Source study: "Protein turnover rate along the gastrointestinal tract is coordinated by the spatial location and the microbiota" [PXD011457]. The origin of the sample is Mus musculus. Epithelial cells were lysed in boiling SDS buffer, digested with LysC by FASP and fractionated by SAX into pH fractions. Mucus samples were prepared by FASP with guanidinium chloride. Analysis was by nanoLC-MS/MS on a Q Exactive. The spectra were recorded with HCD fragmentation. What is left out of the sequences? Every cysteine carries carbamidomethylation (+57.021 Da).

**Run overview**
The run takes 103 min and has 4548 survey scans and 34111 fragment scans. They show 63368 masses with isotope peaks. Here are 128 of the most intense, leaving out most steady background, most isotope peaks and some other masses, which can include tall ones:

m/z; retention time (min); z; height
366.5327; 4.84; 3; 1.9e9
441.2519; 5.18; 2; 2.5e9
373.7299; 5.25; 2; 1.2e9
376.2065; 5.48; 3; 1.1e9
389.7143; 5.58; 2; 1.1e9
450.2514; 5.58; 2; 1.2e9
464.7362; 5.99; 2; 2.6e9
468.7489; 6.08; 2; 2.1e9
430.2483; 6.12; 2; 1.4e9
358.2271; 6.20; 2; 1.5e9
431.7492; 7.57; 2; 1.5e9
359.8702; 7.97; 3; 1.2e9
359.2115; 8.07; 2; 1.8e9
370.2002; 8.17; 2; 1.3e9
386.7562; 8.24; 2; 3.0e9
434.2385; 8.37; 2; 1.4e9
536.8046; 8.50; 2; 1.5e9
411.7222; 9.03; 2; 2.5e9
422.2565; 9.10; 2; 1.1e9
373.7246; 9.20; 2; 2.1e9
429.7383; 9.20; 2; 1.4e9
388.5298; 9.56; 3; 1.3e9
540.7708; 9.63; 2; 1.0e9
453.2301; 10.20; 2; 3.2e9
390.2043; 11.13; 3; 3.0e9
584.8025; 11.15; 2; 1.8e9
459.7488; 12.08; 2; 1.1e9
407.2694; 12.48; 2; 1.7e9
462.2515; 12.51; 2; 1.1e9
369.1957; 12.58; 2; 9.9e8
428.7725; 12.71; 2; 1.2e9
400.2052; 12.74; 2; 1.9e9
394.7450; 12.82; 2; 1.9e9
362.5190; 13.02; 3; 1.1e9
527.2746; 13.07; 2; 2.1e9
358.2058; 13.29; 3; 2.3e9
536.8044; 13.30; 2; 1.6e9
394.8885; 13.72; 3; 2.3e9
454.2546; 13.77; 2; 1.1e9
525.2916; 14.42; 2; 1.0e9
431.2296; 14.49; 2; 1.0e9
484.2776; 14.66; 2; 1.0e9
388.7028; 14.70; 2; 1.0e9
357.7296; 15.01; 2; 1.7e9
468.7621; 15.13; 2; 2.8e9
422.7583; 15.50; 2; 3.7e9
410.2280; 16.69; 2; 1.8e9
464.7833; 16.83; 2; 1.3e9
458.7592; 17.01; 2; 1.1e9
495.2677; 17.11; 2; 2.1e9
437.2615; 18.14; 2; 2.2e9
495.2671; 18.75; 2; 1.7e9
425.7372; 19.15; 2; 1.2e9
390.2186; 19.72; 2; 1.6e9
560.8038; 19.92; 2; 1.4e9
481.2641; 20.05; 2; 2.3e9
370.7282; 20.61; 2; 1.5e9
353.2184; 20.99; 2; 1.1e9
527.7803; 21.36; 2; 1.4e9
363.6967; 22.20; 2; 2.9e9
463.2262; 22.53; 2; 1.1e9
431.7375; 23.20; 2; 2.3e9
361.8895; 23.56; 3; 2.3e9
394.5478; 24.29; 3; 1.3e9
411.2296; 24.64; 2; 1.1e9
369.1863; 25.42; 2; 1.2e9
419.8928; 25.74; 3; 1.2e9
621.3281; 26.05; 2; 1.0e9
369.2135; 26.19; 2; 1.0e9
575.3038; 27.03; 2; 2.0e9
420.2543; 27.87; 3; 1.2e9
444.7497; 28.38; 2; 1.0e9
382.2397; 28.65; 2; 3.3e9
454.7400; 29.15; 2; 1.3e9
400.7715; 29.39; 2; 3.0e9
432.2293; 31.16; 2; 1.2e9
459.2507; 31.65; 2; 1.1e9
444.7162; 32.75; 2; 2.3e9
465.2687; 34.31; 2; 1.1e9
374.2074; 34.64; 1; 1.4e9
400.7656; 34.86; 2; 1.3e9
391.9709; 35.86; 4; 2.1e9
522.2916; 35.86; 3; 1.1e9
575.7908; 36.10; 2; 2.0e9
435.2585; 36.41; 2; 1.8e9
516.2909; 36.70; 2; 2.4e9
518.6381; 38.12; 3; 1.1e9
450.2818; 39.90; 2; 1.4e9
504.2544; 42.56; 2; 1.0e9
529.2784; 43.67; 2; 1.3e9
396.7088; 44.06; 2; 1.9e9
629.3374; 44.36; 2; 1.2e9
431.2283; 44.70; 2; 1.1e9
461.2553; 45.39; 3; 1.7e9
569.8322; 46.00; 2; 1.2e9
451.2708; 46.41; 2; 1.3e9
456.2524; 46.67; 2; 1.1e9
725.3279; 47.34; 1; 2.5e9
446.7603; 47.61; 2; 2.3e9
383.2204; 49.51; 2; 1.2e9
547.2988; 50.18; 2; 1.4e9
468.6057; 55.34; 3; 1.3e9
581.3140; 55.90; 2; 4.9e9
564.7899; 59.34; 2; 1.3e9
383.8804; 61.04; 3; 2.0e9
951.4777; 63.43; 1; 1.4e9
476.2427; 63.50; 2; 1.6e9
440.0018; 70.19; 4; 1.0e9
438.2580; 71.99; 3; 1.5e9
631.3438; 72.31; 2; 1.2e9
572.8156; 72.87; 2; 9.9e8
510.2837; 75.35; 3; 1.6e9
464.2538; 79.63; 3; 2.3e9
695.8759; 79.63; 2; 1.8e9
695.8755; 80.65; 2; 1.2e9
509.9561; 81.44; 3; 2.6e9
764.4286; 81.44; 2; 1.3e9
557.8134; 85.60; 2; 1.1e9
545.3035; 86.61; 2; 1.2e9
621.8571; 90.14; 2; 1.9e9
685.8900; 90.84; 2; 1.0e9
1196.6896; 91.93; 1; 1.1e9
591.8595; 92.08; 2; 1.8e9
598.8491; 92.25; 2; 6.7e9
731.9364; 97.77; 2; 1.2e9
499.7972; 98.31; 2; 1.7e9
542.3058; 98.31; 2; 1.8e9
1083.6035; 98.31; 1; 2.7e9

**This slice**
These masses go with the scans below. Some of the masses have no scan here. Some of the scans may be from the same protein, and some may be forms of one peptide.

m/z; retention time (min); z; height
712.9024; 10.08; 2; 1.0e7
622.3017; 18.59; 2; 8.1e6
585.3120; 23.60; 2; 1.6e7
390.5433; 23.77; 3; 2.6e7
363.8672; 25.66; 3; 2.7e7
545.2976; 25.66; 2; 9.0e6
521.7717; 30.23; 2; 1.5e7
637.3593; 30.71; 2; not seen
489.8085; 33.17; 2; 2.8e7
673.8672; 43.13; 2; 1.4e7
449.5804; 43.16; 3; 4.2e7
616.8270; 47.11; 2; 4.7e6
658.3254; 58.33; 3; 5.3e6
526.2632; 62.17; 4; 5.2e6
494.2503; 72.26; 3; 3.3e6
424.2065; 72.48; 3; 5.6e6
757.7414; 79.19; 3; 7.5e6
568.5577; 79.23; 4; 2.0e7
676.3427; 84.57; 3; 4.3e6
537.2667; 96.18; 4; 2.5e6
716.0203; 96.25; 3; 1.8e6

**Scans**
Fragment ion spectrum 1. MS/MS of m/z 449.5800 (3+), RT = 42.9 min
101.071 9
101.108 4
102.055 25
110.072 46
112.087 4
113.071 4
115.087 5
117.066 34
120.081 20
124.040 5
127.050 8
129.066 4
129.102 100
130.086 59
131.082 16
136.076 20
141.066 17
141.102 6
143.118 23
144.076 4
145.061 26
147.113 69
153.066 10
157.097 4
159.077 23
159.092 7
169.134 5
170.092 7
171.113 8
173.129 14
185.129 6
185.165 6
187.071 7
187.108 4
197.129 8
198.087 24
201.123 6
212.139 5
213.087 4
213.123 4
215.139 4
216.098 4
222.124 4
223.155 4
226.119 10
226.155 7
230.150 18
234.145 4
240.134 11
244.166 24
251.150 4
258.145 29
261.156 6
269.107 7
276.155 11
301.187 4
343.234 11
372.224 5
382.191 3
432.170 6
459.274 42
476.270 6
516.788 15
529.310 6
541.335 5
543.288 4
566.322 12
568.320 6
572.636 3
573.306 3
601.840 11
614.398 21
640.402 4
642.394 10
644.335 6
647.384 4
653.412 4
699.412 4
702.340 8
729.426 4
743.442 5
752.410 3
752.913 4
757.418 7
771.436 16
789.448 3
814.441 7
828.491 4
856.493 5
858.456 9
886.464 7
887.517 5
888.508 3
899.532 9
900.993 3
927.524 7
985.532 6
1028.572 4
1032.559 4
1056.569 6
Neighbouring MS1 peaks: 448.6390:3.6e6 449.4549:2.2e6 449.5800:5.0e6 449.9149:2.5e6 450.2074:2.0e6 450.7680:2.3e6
Rank 1: GSAVDTRAISLEK, probability 0.99
Source protein: Amino acid transporter heavy chain SLC3A1 (Slc3a1, Q91WV7)
Peak annotations:
* 129.102 = y1-H2O
* 147.113 = y1
* 130.086 = y1-NH3
* 459.274 = y8++
* 117.066 = a2
* 258.145 = y2-H2O
* 145.061 = b2
* 102.055 = imm. E
* 198.087 = b3-H2O
* 516.788 = y9++
* 566.322 = y10++
* 276.155 = y2
* 601.840 = y11++
* 899.532 = y8-H2O
* 127.050 = b2-H2O
* 476.270 = y4
* 216.098 = b3
* 101.108 = imm. K
* 1032.559 = y9
* 112.087 = imm. R-NH3

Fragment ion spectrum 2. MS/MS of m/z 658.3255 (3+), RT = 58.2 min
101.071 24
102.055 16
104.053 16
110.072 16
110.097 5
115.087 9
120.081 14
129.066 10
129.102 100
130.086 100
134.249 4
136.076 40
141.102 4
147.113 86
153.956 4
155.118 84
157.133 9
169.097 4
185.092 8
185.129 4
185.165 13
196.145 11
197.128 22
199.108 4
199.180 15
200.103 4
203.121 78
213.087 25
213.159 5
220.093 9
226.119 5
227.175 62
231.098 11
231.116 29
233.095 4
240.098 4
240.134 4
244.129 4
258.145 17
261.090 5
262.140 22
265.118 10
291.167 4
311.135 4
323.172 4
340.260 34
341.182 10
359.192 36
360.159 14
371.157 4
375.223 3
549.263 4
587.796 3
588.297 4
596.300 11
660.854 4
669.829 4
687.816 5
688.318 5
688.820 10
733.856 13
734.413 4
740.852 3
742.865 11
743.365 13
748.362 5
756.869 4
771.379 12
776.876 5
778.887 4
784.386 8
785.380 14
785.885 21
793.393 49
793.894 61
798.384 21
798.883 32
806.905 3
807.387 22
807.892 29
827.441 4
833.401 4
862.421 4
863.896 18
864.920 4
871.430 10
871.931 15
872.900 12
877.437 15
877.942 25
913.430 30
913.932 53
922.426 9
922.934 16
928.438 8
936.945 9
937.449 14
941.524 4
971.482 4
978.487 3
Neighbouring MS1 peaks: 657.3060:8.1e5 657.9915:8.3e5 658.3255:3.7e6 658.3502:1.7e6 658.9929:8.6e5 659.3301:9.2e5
Rank 1: VMEYENRIRAYSTPDK picked at isotope +1, probability 0.99
Source protein: Calcium uptake protein 1, mitochondrial (Micu1, Q8VCX5)
Peak annotations:
* 129.102 = y1-H2O
* 130.086 = y1-NH3
* 147.113 = y1
* 203.121 = a2
* 913.932 = b15++ isotope
* 136.076 = imm. Y
* 359.192 = y3
* 798.883 = b13-NH3++
* 913.430 = b15++
* 231.116 = b2
* 807.892 = b13++ isotope
* 807.387 = b13++
* 262.140 = y2
* 798.384 = b13-H2O++
* 102.055 = imm. E
* 104.053 = imm. M
* 871.931 = y14++ isotope
* 360.159 = b3
* 937.449 = y15++ isotope
* 596.300 = b9++
* 341.182 = y3-H2O
* 871.430 = y14++
* 936.945 = y15++
* 928.438 = y15-NH3++
* 244.129 = y2-H2O
* 660.854 = y11++
* 862.421 = y14-H2O++
* 756.869 = b12++
* 806.905 = y13++

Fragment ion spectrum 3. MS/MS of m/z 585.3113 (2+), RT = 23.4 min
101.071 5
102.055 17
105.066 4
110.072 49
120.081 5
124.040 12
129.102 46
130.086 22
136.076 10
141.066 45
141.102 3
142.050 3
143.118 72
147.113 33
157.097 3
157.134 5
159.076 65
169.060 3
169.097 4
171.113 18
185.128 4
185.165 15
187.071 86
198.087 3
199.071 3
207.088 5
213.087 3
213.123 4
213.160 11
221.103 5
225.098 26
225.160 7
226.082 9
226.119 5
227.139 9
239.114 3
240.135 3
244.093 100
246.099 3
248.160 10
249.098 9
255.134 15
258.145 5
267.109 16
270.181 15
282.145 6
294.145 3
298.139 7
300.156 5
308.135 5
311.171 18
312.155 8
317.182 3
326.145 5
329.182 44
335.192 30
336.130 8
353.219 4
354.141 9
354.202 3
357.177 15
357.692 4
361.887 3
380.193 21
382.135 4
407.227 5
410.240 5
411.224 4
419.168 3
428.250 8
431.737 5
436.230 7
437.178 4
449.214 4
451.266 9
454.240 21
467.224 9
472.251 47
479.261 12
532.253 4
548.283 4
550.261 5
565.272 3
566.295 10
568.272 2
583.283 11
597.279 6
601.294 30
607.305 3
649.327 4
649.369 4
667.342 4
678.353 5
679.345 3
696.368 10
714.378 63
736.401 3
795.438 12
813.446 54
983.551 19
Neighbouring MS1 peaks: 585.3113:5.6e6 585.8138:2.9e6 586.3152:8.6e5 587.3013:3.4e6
Rank 1: GEGLVLEHSTK, probability 0.99
Source protein: Amino acid transporter heavy chain SLC3A1 (Slc3a1, Q91WV7)
Peak annotations:
* 244.093 = b3
* 187.071 = b2
* 143.118 = internal-GL-CO
* 159.076 = a2
* 714.378 = y6
* 813.446 = y7
* 110.072 = imm. H
* 472.251 = y4
* 129.102 = y1-H2O
* 329.182 = a4
* 147.113 = y1
* 335.192 = y3
* 601.294 = y5
* 225.098 = internal-HS
* 130.086 = y1-NH3
* 454.240 = y4-H2O
* 380.193 = internal-LEH
* 983.551 = y9
* 171.113 = internal-GL
* 102.055 = imm. E
* 267.109 = internal-EH
* 357.177 = b4
* 185.165 = internal-LV-CO
* 270.181 = internal-GLV
* 479.261 = internal-VLEH
* 795.438 = y7-H2O
* 583.283 = y5-H2O
* 213.160 = internal-LV
* 248.160 = y2
* 696.368 = y6-H2O
* 467.224 = internal-LEHS
* 354.141 = internal-EHS
* 249.098 = internal-EH-H2O
* 226.082 = b3-H2O
* 336.130 = internal-EHS-H2O
* 282.145 = internal-EGL-H2O
* 207.088 = internal-HS-H2O
* 326.145 = internal-HST
* 407.227 = y7++
* 308.135 = internal-HST-H2O
* 300.156 = internal-EGL
* 357.692 = y6++
* 548.283 = y10-NH3++
* 239.114 = internal-EH-CO
* 169.060 = b2-H2O
* 317.182 = y3-H2O

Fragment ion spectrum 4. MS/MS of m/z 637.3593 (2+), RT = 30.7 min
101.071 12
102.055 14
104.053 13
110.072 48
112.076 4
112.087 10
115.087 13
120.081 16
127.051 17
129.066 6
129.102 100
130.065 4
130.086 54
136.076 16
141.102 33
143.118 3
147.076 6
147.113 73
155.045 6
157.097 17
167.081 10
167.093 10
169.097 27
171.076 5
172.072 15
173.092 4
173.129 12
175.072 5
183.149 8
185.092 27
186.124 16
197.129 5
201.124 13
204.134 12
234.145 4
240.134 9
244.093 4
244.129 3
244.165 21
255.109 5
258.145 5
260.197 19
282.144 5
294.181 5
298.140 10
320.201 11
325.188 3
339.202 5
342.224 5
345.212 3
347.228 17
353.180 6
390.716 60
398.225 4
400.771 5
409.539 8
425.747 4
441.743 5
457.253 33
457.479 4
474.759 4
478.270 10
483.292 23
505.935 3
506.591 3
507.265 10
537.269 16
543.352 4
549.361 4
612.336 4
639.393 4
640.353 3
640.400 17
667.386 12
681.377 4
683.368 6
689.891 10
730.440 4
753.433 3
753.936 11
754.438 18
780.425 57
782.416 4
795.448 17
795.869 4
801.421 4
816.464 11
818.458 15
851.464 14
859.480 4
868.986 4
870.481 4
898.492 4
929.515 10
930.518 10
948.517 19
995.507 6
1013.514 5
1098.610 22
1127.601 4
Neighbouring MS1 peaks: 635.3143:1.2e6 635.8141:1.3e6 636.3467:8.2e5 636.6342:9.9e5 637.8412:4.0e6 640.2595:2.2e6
Rank 1: GKRDPIQMSLK picked at isotope +1, probability 0.99
Source protein: Amino acid transporter heavy chain SLC3A1 (Slc3a1, Q91WV7)
Peak annotations:
* 129.102 = y1-H2O
* 147.113 = y1
* 130.086 = y1-NH3
* 457.253 = b4
* 169.097 = b2-NH3
* 260.197 = y2
* 347.228 = y3
* 795.448 = b7
* 640.400 = a6 isotope
* 537.269 = b5-NH3
* 186.124 = b2
* 104.053 = imm. M
* 101.071 = imm. Q
* 667.386 = b6
* 816.464 = y7
* 507.265 = b9++
* 478.270 = y4
* 112.087 = imm. R-NH3
* 995.507 = b9-H2O
* 1013.514 = b9
* 339.202 = internal-PIQ
* 342.224 = b3
* 639.393 = a6
* 398.225 = b7++
* 325.188 = b6-H2O++

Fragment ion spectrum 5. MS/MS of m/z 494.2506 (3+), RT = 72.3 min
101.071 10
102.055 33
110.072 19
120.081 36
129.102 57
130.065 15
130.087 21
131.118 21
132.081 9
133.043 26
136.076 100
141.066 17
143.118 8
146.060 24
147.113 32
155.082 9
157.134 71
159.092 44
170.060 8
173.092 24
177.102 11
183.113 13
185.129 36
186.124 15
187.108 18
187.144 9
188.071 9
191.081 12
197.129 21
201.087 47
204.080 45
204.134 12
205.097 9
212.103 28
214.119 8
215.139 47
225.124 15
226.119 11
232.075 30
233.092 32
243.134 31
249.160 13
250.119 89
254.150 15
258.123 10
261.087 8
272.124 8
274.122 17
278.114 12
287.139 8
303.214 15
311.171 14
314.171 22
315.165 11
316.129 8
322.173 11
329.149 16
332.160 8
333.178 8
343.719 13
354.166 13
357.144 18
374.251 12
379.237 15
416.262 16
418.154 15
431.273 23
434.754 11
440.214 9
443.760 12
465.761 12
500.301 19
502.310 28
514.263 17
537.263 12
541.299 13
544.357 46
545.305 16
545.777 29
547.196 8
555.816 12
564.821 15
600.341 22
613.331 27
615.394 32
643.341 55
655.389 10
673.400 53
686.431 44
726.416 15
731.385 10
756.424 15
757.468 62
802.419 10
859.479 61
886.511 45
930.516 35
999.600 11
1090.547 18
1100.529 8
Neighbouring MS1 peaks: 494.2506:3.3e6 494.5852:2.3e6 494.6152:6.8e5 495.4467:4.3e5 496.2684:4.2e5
Rank 1: NYICAWELQRK, probability 0.99
Source protein: WD repeat-containing protein 18 (Wdr18, Q4VBE8)
Peak annotations:
* 136.076 = imm. Y
* 250.119 = a2
* 859.479 = y6
* 129.102 = y1-H2O
* 673.400 = y5
* 544.357 = y4
* 159.092 = imm. W
* 930.516 = y7
* 102.055 = imm. E
* 147.113 = y1
* 545.777 = y8++
* 133.043 = imm. C(cam)
* 431.273 = y3
* 130.087 = y1-NH3
* 1090.547 = y8
* 303.214 = y2
* 418.154 = internal-CAW
* 278.114 = b2
* 537.263 = y8-NH3++
* 465.761 = y7++
* 101.071 = imm. Q
* 655.389 = y5-H2O
* 261.087 = b2-NH3
* 547.196 = internal-CAWE

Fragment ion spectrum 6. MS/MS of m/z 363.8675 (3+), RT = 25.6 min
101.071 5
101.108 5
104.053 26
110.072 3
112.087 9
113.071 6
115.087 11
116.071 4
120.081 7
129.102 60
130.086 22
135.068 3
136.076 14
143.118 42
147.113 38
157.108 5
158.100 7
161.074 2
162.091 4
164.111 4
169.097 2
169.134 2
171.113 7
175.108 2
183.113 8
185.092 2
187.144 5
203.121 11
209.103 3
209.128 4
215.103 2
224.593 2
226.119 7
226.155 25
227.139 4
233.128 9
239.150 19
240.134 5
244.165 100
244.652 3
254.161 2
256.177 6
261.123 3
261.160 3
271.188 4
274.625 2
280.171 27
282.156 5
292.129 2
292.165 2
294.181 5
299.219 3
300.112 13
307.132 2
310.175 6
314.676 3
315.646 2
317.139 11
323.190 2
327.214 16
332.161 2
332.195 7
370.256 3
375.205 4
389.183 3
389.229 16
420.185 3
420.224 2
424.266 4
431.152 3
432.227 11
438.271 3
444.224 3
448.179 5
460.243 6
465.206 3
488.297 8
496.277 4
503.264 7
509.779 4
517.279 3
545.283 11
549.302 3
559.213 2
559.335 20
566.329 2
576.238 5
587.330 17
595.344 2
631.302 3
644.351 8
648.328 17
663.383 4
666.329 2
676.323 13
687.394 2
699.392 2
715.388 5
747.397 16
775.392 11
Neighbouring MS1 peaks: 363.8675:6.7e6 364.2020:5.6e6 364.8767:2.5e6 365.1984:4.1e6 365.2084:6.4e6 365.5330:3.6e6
Rank 1: AVRPYAGMPK, probability 0.99
Source protein: Amino acid transporter heavy chain SLC3A1 (Slc3a1, Q91WV7)
Peak annotations:
* 244.165 = y2
* 129.102 = y1-H2O
* 143.118 = a2
* 147.113 = y1
* 104.053 = imm. M
* 226.155 = y2-H2O
* 130.086 = y1-NH3
* 559.335 = a5
* 587.330 = b5
* 327.214 = b3
* 136.076 = imm. Y
* 432.227 = y4
* 112.087 = imm. R-NH3
* 503.264 = y5
* 171.113 = b2
* 460.243 = y8++
* 715.388 = b7
* 101.108 = imm. K
* 227.139 = y2-NH3
* 164.111 = b3++
* 424.266 = b4
* 375.205 = y3
* 509.779 = y9++
* 299.219 = a3
* 389.183 = internal-PYAG
* 292.129 = internal-YAG
* 687.394 = a7
* 332.161 = internal-PYA
* 666.329 = y6
Probably co-isolated: CRMQVDPQKYK (4+, m/z 363.93): y2 310.175, b2 317.139, y3 438.271, b3 448.179, y4 566.329, b4 576.238, y5 663.383

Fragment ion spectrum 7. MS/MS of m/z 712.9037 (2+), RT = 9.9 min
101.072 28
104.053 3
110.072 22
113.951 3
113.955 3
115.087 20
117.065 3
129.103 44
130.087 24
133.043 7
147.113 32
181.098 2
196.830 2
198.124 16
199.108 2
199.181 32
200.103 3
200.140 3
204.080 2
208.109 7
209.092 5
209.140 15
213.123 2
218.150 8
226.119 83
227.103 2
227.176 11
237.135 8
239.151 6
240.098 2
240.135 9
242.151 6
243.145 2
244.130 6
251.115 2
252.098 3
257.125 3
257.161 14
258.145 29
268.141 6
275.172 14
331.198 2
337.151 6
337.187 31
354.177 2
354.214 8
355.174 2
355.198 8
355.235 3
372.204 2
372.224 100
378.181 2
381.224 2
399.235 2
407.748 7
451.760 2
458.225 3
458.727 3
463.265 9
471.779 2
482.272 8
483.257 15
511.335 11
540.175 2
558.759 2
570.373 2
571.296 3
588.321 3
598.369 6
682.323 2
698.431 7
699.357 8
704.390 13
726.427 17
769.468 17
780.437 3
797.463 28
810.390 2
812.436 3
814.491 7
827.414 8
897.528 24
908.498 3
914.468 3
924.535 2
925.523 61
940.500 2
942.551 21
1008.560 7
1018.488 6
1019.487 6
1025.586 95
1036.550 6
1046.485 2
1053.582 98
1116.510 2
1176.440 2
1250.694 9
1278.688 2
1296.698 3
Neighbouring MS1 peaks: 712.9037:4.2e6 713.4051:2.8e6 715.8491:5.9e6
Rank 1: ILQRSQAQQPQK, probability 0.99
Source protein: Protein LSM12 (Lsm12, Q9D0R8)
Peak annotations:
* 372.224 = y3
* 1053.582 = b9
* 1025.586 = a9
* 226.119 = internal-QP
* 925.523 = b8
* 129.103 = y1-H2O
* 147.113 = y1
* 199.181 = a2
* 258.145 = y2-NH3
* 101.072 = imm. Q
* 797.463 = b7
* 130.087 = y1-NH3
* 897.528 = a8
* 769.468 = a7
* 726.427 = b6
* 198.124 = internal-QP-CO
* 483.257 = y4-NH3
* 257.161 = y2-H2O
* 275.172 = y2
* 704.390 = parent-NH3++
* 227.176 = b2
* 511.335 = b4
* 463.265 = b8++
* 1250.694 = a11
* 355.198 = y3-NH3
* 482.272 = y4-H2O
* 354.214 = y3-H2O
* 698.431 = a6
* 598.369 = b5
* 242.151 = internal-LQ
* 1036.550 = b9-NH3
* 200.103 = internal-QA
* 257.125 = internal-QQ
* 355.235 = b3
* 780.437 = b7-NH3
* 914.468 = y8
* 908.498 = b8-NH3
* 570.373 = a5
* 399.235 = b7++
* 1278.688 = b11
* 354.177 = internal-QQP

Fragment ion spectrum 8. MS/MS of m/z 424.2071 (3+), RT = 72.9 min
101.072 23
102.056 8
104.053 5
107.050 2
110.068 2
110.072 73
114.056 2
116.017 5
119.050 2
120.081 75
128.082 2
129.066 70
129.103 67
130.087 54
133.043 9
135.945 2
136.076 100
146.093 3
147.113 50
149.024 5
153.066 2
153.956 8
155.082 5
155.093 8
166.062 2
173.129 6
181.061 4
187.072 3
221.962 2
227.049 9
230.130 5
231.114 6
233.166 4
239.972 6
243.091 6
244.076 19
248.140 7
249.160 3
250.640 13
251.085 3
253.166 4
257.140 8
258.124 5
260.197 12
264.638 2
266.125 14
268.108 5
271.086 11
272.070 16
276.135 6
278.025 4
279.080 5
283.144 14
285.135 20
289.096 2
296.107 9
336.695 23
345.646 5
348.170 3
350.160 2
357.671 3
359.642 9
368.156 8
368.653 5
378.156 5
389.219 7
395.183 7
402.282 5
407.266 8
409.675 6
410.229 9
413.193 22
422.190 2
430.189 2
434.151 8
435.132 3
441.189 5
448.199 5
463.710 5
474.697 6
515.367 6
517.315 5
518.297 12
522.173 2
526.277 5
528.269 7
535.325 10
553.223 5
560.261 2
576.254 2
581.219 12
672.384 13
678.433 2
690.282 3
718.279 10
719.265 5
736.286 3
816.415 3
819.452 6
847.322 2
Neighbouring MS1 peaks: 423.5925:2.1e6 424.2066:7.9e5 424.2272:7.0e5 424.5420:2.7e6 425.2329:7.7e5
Rank 1: QCYFHQFLK, probability 0.99
Source protein: Amino acid transporter heavy chain SLC3A1 (Slc3a1, Q91WV7)
Peak annotations:
* 136.076 = imm. Y
* 120.081 = imm. F
* 110.072 = imm. H
* 129.103 = y1-H2O
* 130.087 = y1-NH3
* 147.113 = y1
* 336.695 = y5++
* 101.072 = a1
* 413.193 = internal-FHQ
* 285.135 = internal-FH
* 272.070 = b2-NH3
* 266.125 = internal-HQ
* 672.384 = y5
* 260.197 = y2
* 518.297 = y4-NH3
* 581.219 = b4-H2O
* 271.086 = b2-H2O
* 535.325 = y4
* 718.279 = b5-H2O
* 410.229 = y6++
* 133.043 = imm. C(cam)
* 359.642 = b5-H2O++
* 407.266 = y3
* 257.140 = internal-FH-CO
* 434.151 = b3-H2O
* 248.140 = internal-QF-CO
* 389.219 = internal-QFL
* 276.135 = internal-QF
* 819.452 = y6
* 517.315 = y4-H2O
* 526.277 = internal-HQFL
* 719.265 = b5-NH3
* 448.199 = internal-YFH
* 736.286 = b5
* 435.132 = b3-NH3
* 560.261 = internal-FHQF
* 289.096 = b2
* 847.322 = b6-NH3
* 576.254 = internal-YFHQ

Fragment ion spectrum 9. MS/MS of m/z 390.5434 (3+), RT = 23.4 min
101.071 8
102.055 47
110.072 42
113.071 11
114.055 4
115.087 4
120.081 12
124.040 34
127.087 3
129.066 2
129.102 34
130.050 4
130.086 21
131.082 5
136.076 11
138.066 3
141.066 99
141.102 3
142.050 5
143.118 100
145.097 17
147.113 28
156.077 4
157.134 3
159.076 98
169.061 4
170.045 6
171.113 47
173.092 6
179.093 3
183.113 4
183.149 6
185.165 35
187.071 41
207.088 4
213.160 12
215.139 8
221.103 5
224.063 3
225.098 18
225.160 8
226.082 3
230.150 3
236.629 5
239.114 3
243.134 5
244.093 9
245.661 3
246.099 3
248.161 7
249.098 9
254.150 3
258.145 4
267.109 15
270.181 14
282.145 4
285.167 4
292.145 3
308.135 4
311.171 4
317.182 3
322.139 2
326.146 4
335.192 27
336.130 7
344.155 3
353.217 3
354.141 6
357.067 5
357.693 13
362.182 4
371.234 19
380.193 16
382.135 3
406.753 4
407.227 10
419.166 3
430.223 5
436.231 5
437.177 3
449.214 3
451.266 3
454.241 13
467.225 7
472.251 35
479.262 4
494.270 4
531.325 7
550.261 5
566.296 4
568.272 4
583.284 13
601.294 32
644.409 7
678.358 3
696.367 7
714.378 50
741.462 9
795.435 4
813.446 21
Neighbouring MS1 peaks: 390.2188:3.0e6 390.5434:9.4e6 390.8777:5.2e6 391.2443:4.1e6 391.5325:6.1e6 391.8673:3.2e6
The same neutral mass as scan 3, in a different charge state and at about the same time. Recurring here: scan 3's y2, y3, y4, y5, y6, y6++, y7 and y7++.
Rank 1: GEGLVLEHSTK, probability 0.99
Source protein: Amino acid transporter heavy chain SLC3A1 (Slc3a1, Q91WV7)
Peak annotations:
* 159.076 = a2
* 714.378 = y6
* 102.055 = imm. E
* 110.072 = imm. H
* 187.071 = b2
* 472.251 = y4
* 129.102 = y1-H2O
* 601.294 = y5
* 147.113 = y1
* 335.192 = y3
* 813.446 = y7
* 130.086 = y1-NH3
* 380.193 = internal-LEH
* 270.181 = internal-GLV
* 357.693 = y6++
* 583.284 = y5-H2O
* 454.241 = y4-H2O
* 407.227 = y7++
* 244.093 = b3
* 467.225 = internal-LEHS
* 336.130 = internal-EHS-H2O
* 248.161 = y2
* 696.367 = y6-H2O
* 354.141 = internal-EHS
* 236.629 = y4++
* 479.262 = internal-VLEH
* 169.061 = b2-H2O
* 308.135 = internal-HST-H2O
* 362.182 = internal-LEH-H2O
* 326.146 = internal-HST
* 795.435 = y7-H2O
* 230.150 = y2-H2O
* 226.082 = b3-H2O
* 292.145 = y5-H2O++
* 317.182 = y3-H2O

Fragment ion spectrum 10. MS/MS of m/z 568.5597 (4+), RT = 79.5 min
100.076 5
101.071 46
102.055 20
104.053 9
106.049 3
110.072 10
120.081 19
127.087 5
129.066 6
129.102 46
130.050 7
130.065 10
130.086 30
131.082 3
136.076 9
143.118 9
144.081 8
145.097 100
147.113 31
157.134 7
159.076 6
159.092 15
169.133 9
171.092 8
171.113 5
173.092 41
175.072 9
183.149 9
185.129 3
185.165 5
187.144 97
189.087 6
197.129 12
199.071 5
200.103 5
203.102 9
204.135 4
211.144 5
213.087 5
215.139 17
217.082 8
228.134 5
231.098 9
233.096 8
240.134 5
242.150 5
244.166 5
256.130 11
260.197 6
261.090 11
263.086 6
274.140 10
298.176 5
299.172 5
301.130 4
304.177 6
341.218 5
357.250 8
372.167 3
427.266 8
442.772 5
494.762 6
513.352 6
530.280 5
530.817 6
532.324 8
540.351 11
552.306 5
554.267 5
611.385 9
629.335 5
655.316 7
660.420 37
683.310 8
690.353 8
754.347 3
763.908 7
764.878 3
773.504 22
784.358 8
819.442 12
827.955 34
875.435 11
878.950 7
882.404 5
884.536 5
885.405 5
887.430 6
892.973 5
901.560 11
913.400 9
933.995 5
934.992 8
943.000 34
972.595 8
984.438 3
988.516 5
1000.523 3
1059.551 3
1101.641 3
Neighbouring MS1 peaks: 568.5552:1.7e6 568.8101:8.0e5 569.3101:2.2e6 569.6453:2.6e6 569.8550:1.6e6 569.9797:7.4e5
Rank 1: TATITEPRGNEEAQIFRPLK, probability 0.99
Source protein: 116 kDa U5 small nuclear ribonucleoprotein component (Eftud2, O08810)
Peak annotations:
* 145.097 = a2
* 129.102 = y1-H2O
* 101.071 = imm. Q
* 173.092 = b2
* 660.420 = y5
* 943.000 = y16++
* 827.955 = y14++
* 147.113 = y1
* 130.086 = y1-NH3
* 773.504 = y6
* 102.055 = imm. E
* 120.081 = imm. F
* 819.442 = y14-NH3++
* 256.130 = b3-H2O
* 901.560 = y7
* 274.140 = b3
* 972.595 = y8
* 683.310 = internal-PRGNEE
* 357.250 = y3
* 260.197 = y2
* 513.352 = y4
* 884.536 = y7-NH3
* 552.306 = y14+++
* 442.772 = y7-NH3++
* 554.267 = internal-PRGNE
* 933.995 = y16-H2O++
* 1101.641 = y9

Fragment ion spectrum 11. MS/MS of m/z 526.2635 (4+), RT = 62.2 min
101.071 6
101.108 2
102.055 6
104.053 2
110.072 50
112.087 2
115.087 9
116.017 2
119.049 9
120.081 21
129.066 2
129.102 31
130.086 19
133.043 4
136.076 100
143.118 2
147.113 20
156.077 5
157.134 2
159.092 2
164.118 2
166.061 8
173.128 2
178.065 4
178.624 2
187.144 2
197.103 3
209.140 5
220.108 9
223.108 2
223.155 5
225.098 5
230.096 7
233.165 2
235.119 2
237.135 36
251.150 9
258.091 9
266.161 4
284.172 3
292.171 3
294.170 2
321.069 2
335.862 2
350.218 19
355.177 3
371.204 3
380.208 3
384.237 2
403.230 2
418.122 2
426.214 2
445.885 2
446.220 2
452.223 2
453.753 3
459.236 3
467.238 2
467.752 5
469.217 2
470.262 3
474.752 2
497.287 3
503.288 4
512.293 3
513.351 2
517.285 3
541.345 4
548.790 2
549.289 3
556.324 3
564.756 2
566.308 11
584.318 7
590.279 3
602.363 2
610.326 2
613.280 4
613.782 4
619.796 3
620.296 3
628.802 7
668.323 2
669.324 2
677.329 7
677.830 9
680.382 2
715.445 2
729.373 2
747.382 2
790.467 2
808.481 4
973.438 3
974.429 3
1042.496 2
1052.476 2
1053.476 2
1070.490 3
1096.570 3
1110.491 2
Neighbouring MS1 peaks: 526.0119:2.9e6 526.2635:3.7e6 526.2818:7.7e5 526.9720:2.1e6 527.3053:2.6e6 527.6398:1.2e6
Rank 1: VHLFSYPCCQPRALSHK picked at isotope +2, probability 0.99
Source protein: Echinoderm microtubule-associated protein-like 2 (Eml2, Q7TNG5)
Peak annotations:
* 136.076 = imm. Y
* 110.072 = imm. H
* 237.135 = b2
* 129.102 = y1-H2O
* 120.081 = imm. F
* 147.113 = y1
* 350.218 = b3
* 130.086 = y1-NH3
* 566.308 = b5-H2O
* 258.091 = internal-PC
* 677.830 = y11++ isotope
* 251.150 = internal-HL
* 677.329 = y11++
* 628.802 = y10++
* 230.096 = internal-PC-CO
* 584.318 = b5
* 101.071 = imm. Q
* 225.098 = internal-SH
* 209.140 = a2
* 223.155 = internal-HL-CO
* 808.481 = y7
* 266.161 = y2-H2O
* 133.043 = imm. C(cam)
* 620.296 = y10-H2O++ isotope
* 284.172 = y2
* 549.289 = y9++ isotope
* 1096.570 = y9
* 497.287 = b4
* 556.324 = a5
* 619.796 = y10-H2O++
* 197.103 = internal-SH-CO
* 371.204 = y3
* 729.373 = b6-H2O
* 747.382 = b6
* 321.069 = internal-CC
* 112.087 = imm. R-NH3
* 548.790 = y9++
* 418.122 = internal-PCC
* 668.323 = y11-H2O++
* 101.108 = imm. K
* 790.467 = y7-H2O

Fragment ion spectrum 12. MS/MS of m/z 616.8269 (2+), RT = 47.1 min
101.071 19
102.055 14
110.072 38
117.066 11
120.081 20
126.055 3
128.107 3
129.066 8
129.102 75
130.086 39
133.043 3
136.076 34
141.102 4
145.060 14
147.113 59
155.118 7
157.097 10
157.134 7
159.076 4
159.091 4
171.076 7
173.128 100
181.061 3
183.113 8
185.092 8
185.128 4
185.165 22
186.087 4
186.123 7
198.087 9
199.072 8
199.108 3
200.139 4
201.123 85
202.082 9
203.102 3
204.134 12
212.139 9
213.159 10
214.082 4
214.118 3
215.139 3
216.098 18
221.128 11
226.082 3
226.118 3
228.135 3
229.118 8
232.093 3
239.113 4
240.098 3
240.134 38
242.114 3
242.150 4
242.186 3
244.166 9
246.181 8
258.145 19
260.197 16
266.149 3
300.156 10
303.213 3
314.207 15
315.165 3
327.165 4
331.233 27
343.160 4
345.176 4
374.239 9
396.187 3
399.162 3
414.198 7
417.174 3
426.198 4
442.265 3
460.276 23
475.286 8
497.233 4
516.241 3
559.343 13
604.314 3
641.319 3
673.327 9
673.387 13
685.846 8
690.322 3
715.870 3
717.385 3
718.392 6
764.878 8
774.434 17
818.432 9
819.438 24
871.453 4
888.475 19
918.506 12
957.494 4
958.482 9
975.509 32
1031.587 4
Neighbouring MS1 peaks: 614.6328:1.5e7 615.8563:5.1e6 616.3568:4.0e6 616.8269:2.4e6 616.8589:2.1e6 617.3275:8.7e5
Rank 1: GSLSNTNVEALK, probability 0.99
Source protein: Acetyl-coenzyme A thioesterase (Acot12, Q9DBK0)
Peak annotations:
* 129.102 = y1-H2O
* 147.113 = y1
* 130.086 = y1-NH3
* 240.134 = b3-H2O
* 975.509 = y9
* 331.233 = y3
* 460.276 = y4
* 888.475 = y8
* 258.145 = b3
* 774.434 = y7
* 260.197 = y2
* 314.207 = y3-NH3
* 145.060 = b2
* 102.055 = imm. E
* 673.387 = y6
* 559.343 = y5
* 117.066 = a2
* 300.156 = internal-VEA
* 958.482 = y9-NH3
* 414.198 = internal-NVEA
* 345.176 = b4
* 327.165 = b4-H2O
* 957.494 = y9-H2O
* 343.160 = internal-NVE
* 871.453 = y8-NH3
* 315.165 = internal-LSN
* 442.265 = y4-H2O
* 417.174 = internal-SNTN
* 242.186 = y2-H2O
Probably co-isolated: TVIVTGANTGIGK (2+, m/z 615.86): b2 201.123, y2 204.134, y4 374.239, y5 475.286, y8 717.385, y9 818.432

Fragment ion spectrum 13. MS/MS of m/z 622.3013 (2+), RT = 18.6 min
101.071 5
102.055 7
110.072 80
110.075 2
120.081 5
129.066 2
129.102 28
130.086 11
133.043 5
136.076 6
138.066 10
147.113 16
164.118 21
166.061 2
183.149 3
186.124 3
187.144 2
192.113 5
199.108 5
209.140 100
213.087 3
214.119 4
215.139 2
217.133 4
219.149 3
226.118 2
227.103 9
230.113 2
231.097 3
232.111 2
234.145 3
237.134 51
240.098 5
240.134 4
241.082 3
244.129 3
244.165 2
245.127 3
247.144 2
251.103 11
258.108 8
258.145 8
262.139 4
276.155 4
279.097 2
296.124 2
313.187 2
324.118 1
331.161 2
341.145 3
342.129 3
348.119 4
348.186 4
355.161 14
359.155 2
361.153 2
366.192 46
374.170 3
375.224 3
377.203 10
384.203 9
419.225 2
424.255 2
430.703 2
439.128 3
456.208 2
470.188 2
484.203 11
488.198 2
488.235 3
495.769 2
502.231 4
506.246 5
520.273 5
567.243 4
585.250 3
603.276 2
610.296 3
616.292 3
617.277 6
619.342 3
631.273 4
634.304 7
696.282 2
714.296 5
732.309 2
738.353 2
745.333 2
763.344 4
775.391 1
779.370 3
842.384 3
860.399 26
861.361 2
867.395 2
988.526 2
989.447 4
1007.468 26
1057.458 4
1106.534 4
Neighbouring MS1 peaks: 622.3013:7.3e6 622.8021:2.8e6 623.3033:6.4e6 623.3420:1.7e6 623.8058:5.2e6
Rank 1: HVFPEQETEK, probability 0.99
Source protein: Proline-rich acidic protein 1 (Prap1, Q80XD8)
Peak annotations:
* 209.140 = a2
* 110.072 = imm. H
* 237.134 = b2
* 366.192 = b3-H2O
* 129.102 = y1-H2O
* 860.399 = y7
* 1007.468 = y8
* 147.113 = y1
* 355.161 = internal-PEQ
* 130.086 = y1-NH3
* 484.203 = internal-PEQE
* 377.203 = y3
* 227.103 = internal-PE
* 384.203 = b3
* 258.145 = y2-H2O
* 258.108 = internal-EQ
* 102.055 = imm. E
* 634.304 = y5
* 617.277 = y5-NH3
* 120.081 = imm. F
* 506.246 = y4
* 240.098 = internal-EQ-H2O
* 101.071 = imm. Q
* 714.296 = internal-PEQETE
* 199.108 = internal-PE-CO
* 276.155 = y2
* 1106.534 = y9
* 502.231 = internal-FPEQ
* 217.133 = internal-FP-CO
* 763.344 = y6
* 842.384 = y7-H2O
* 341.145 = internal-QET-H2O
* 374.170 = internal-FPE
* 585.250 = internal-PEQET
* 610.296 = b5
* 213.087 = internal-ET-H2O
* 616.292 = y5-H2O
* 488.235 = y4-H2O
* 231.097 = internal-ET
* 245.127 = internal-FP
* 219.149 = internal-VF-CO
* 867.395 = b7
* 247.144 = internal-VF
* 738.353 = b6
* 488.198 = internal-EQET
* 745.333 = y6-H2O
* 430.703 = y7++
* 359.155 = internal-QET
* 230.113 = internal-EQ-CO

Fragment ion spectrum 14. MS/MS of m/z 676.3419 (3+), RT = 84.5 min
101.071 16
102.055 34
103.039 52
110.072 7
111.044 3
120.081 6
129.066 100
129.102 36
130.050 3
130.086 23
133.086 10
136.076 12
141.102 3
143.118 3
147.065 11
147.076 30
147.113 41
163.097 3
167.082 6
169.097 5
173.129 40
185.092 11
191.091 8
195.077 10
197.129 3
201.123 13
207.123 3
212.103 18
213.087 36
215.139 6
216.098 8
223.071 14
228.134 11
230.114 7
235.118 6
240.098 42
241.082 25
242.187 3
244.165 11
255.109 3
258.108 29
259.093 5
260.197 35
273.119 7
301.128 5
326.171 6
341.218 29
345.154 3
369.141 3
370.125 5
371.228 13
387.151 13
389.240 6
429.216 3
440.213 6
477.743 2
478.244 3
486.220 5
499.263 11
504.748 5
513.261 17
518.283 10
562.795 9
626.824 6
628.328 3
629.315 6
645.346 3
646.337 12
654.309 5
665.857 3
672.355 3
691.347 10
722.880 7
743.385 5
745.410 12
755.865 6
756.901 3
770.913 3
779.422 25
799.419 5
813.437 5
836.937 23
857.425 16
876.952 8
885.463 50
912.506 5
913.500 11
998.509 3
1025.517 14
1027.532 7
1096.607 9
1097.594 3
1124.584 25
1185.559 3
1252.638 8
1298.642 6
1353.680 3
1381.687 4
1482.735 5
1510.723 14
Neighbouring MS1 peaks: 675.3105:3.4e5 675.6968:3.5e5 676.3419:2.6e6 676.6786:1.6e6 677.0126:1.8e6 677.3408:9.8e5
Rank 1: EQPDLNFRNPAVQEEIK, probability 0.99
Source protein: Amino acid transporter heavy chain SLC3A1 (Slc3a1, Q91WV7)
Peak annotations:
* 885.463 = y15++
* 240.098 = b2-H2O
* 147.113 = y1
* 129.102 = y1-H2O
* 260.197 = y2
* 102.055 = a1
* 258.108 = b2
* 241.082 = b2-NH3
* 779.422 = y13++
* 836.937 = y14++
* 130.086 = y1-NH3
* 101.071 = imm. Q
* 387.151 = internal-QEE
* 371.228 = y3-H2O
* 646.337 = y5
* 745.410 = y6
* 913.500 = y8
* 691.347 = b12++
* 518.283 = y4
* 876.952 = y15-NH3++
* 230.114 = a2
* 722.880 = y12++
* 440.213 = internal-PDLN
* 629.315 = y5-NH3
* 120.081 = imm. F
* 326.171 = internal-PDL
* 389.240 = y3
* 743.385 = internal-PDLNFR
* 799.419 = y7-NH3
* 486.220 = internal-VQEE
* 654.309 = internal-PAVQEE
* 1381.687 = b12
* 628.328 = y5-H2O
* 242.187 = y2-H2O
* 369.141 = internal-QEE-H2O
* 770.913 = y13-NH3++
* 665.857 = y11++

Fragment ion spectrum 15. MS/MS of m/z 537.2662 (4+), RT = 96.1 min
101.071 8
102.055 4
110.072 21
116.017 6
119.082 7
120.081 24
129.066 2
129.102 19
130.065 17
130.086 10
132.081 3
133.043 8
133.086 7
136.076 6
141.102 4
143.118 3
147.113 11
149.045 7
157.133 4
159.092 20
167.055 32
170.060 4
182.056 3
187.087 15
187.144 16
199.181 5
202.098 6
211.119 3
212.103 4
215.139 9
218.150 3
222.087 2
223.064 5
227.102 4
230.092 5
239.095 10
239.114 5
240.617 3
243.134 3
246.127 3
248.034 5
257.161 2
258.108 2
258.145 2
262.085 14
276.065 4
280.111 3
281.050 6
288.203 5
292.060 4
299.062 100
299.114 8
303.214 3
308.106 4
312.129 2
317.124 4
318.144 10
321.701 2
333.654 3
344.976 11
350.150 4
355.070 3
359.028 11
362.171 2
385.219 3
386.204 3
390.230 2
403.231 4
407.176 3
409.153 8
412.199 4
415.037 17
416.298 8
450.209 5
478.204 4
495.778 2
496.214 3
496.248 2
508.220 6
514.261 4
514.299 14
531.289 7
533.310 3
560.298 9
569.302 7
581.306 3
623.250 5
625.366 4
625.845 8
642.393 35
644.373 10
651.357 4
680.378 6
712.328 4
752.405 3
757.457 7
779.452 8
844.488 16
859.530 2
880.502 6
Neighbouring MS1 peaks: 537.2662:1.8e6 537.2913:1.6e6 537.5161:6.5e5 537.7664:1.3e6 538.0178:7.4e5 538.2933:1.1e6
Rank 1: TCFVDCLIEQTHPEIRK, probability 0.99
Source protein: 116 kDa U5 small nuclear ribonucleoprotein component (Eftud2, O08810)
Peak annotations:
* 642.393 = y5
* 120.081 = imm. F
* 110.072 = imm. H
* 129.102 = y1-H2O
* 262.085 = b2
* 147.113 = y1
* 130.086 = y1-NH3
* 560.298 = y9-H2O++
* 409.153 = b3
* 779.452 = y6
* 133.043 = imm. C(cam)
* 101.071 = imm. Q
* 625.845 = y10++
* 416.298 = y3
* 569.302 = y9++
* 880.502 = y7
* 508.220 = b4
* 623.250 = b5
* 625.366 = y5-NH3
* 102.055 = imm. E
* 303.214 = y2
* 407.176 = internal-CFV
* 496.214 = internal-EQTH
* 362.171 = internal-FVD
* 495.778 = y8-H2O++
* 390.230 = y6++
* 321.701 = y5++

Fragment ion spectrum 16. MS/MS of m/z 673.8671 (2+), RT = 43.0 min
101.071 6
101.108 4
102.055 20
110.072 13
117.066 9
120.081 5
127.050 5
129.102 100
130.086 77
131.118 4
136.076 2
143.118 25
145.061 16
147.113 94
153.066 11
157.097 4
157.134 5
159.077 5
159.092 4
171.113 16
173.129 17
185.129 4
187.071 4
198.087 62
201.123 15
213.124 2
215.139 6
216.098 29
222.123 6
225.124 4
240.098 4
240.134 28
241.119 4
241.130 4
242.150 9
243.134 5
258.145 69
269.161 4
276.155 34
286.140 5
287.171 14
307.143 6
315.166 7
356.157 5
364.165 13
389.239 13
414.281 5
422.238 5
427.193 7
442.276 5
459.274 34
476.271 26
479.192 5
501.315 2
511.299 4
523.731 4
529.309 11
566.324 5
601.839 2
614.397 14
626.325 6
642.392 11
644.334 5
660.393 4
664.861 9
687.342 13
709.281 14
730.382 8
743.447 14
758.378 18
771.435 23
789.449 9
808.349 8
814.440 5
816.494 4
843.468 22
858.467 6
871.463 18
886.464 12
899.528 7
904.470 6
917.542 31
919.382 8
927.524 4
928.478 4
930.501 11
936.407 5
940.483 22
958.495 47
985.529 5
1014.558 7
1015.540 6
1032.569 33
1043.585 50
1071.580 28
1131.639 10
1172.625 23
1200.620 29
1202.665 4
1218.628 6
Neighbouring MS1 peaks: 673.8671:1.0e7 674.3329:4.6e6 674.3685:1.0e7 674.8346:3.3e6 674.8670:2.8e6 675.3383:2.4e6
Same neutral mass as scan 1, in a different charge state and at about the same time. Recurring here: scan 1's b3, y1, y2, y4, y8++, y9, y10++ and y11++.
Rank 1: GSAVDTRAISLEK, probability 0.99
Source protein: Amino acid transporter heavy chain SLC3A1 (Slc3a1, Q91WV7)
Peak annotations:
* 129.102 = y1-H2O
* 147.113 = y1
* 130.086 = y1-NH3
* 258.145 = y2-H2O
* 198.087 = b3-H2O
* 1043.585 = a11
* 958.495 = b10
* 276.155 = y2
* 459.274 = y8++
* 1032.569 = y9
* 917.542 = y8
* 216.098 = b3
* 1200.620 = b12
* 1071.580 = b11
* 476.271 = y4
* 143.118 = internal-AV-CO
* 1172.625 = a12
* 940.483 = b10-H2O
* 843.468 = a9
* 102.055 = imm. E
* 758.378 = b8
* 871.463 = b9
* 173.129 = internal-IS-CO
* 171.113 = internal-AV
* 145.061 = b2
* 201.123 = internal-IS
* 287.171 = a4
* 389.239 = y3
* 687.342 = b7
* 930.501 = a10
* 1131.639 = y10
* 664.861 = parent-H2O++
* 117.066 = a2
* 730.382 = a8
* 1014.558 = y9-H2O
* 315.166 = b4
* 899.528 = y8-H2O
* 1015.540 = y9-NH3
* 215.139 = internal-LE-CO
* 127.050 = b2-H2O
* 159.077 = internal-SA
* 157.134 = internal-AI-CO
* 286.140 = internal-AVD
* 442.276 = internal-TRAI
* 243.134 = internal-LE
* 566.324 = y10++
* 816.494 = y7
* 660.393 = y6
* 101.108 = imm. K
* 185.129 = internal-AI
* 225.124 = internal-LE-H2O
* 1202.665 = y11
* 601.839 = y11++

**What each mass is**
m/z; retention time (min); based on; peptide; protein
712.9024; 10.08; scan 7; ILQRSQAQQPQK; Lsm12
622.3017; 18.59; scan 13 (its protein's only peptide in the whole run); HVFPEQETEK; Prap1 (rests on one peptide)
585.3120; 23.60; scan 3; GEGLVLEHSTK; Slc3a1
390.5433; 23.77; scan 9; GEGLVLEHSTK; Slc3a1
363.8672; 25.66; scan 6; AVRPYAGMPK; Slc3a1
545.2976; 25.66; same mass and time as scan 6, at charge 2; AVRPYAGMPK; Slc3a1
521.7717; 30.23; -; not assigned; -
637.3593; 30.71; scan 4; GKRDPIQMSLK picked at isotope +1; Slc3a1
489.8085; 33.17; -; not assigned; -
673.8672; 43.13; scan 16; GSAVDTRAISLEK; Slc3a1
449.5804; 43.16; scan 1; GSAVDTRAISLEK; Slc3a1
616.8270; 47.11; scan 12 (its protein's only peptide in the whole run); GSLSNTNVEALK; Acot12 (rests on one peptide)
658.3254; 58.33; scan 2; VMEYENRIRAYSTPDK picked at isotope +1; Micu1
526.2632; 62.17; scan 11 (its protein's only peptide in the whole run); VHLFSYPCCQPRALSHK picked at isotope +2; Eml2 (rests on one peptide)
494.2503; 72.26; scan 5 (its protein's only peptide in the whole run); NYICAWELQRK; Wdr18 (rests on one peptide)
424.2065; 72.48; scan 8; QCYFHQFLK; Slc3a1
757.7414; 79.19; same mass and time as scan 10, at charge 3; TATITEPRGNEEAQIFRPLK; Eftud2
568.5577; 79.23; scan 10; TATITEPRGNEEAQIFRPLK; Eftud2
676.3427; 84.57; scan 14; EQPDLNFRNPAVQEEIK; Slc3a1
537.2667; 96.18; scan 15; TCFVDCLIEQTHPEIRK; Eftud2
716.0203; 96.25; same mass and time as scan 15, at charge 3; TCFVDCLIEQTHPEIRK; Eftud2

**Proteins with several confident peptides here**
- Scans 1, 3, 4, 6, 8, 9, 14 and 16: 6 peptides of Amino acid transporter heavy chain SLC3A1 (Slc3a1, Q91WV7). These scans cover residues 6-16, 60-69, 271-296 and 630-653 of its 685 residues.
- Scans 10 and 15: 2 peptides of 116 kDa U5 small nuclear ribonucleoprotein component (Eftud2, O08810). These scans cover residues 142-158 and 561-580 of its 971 residues.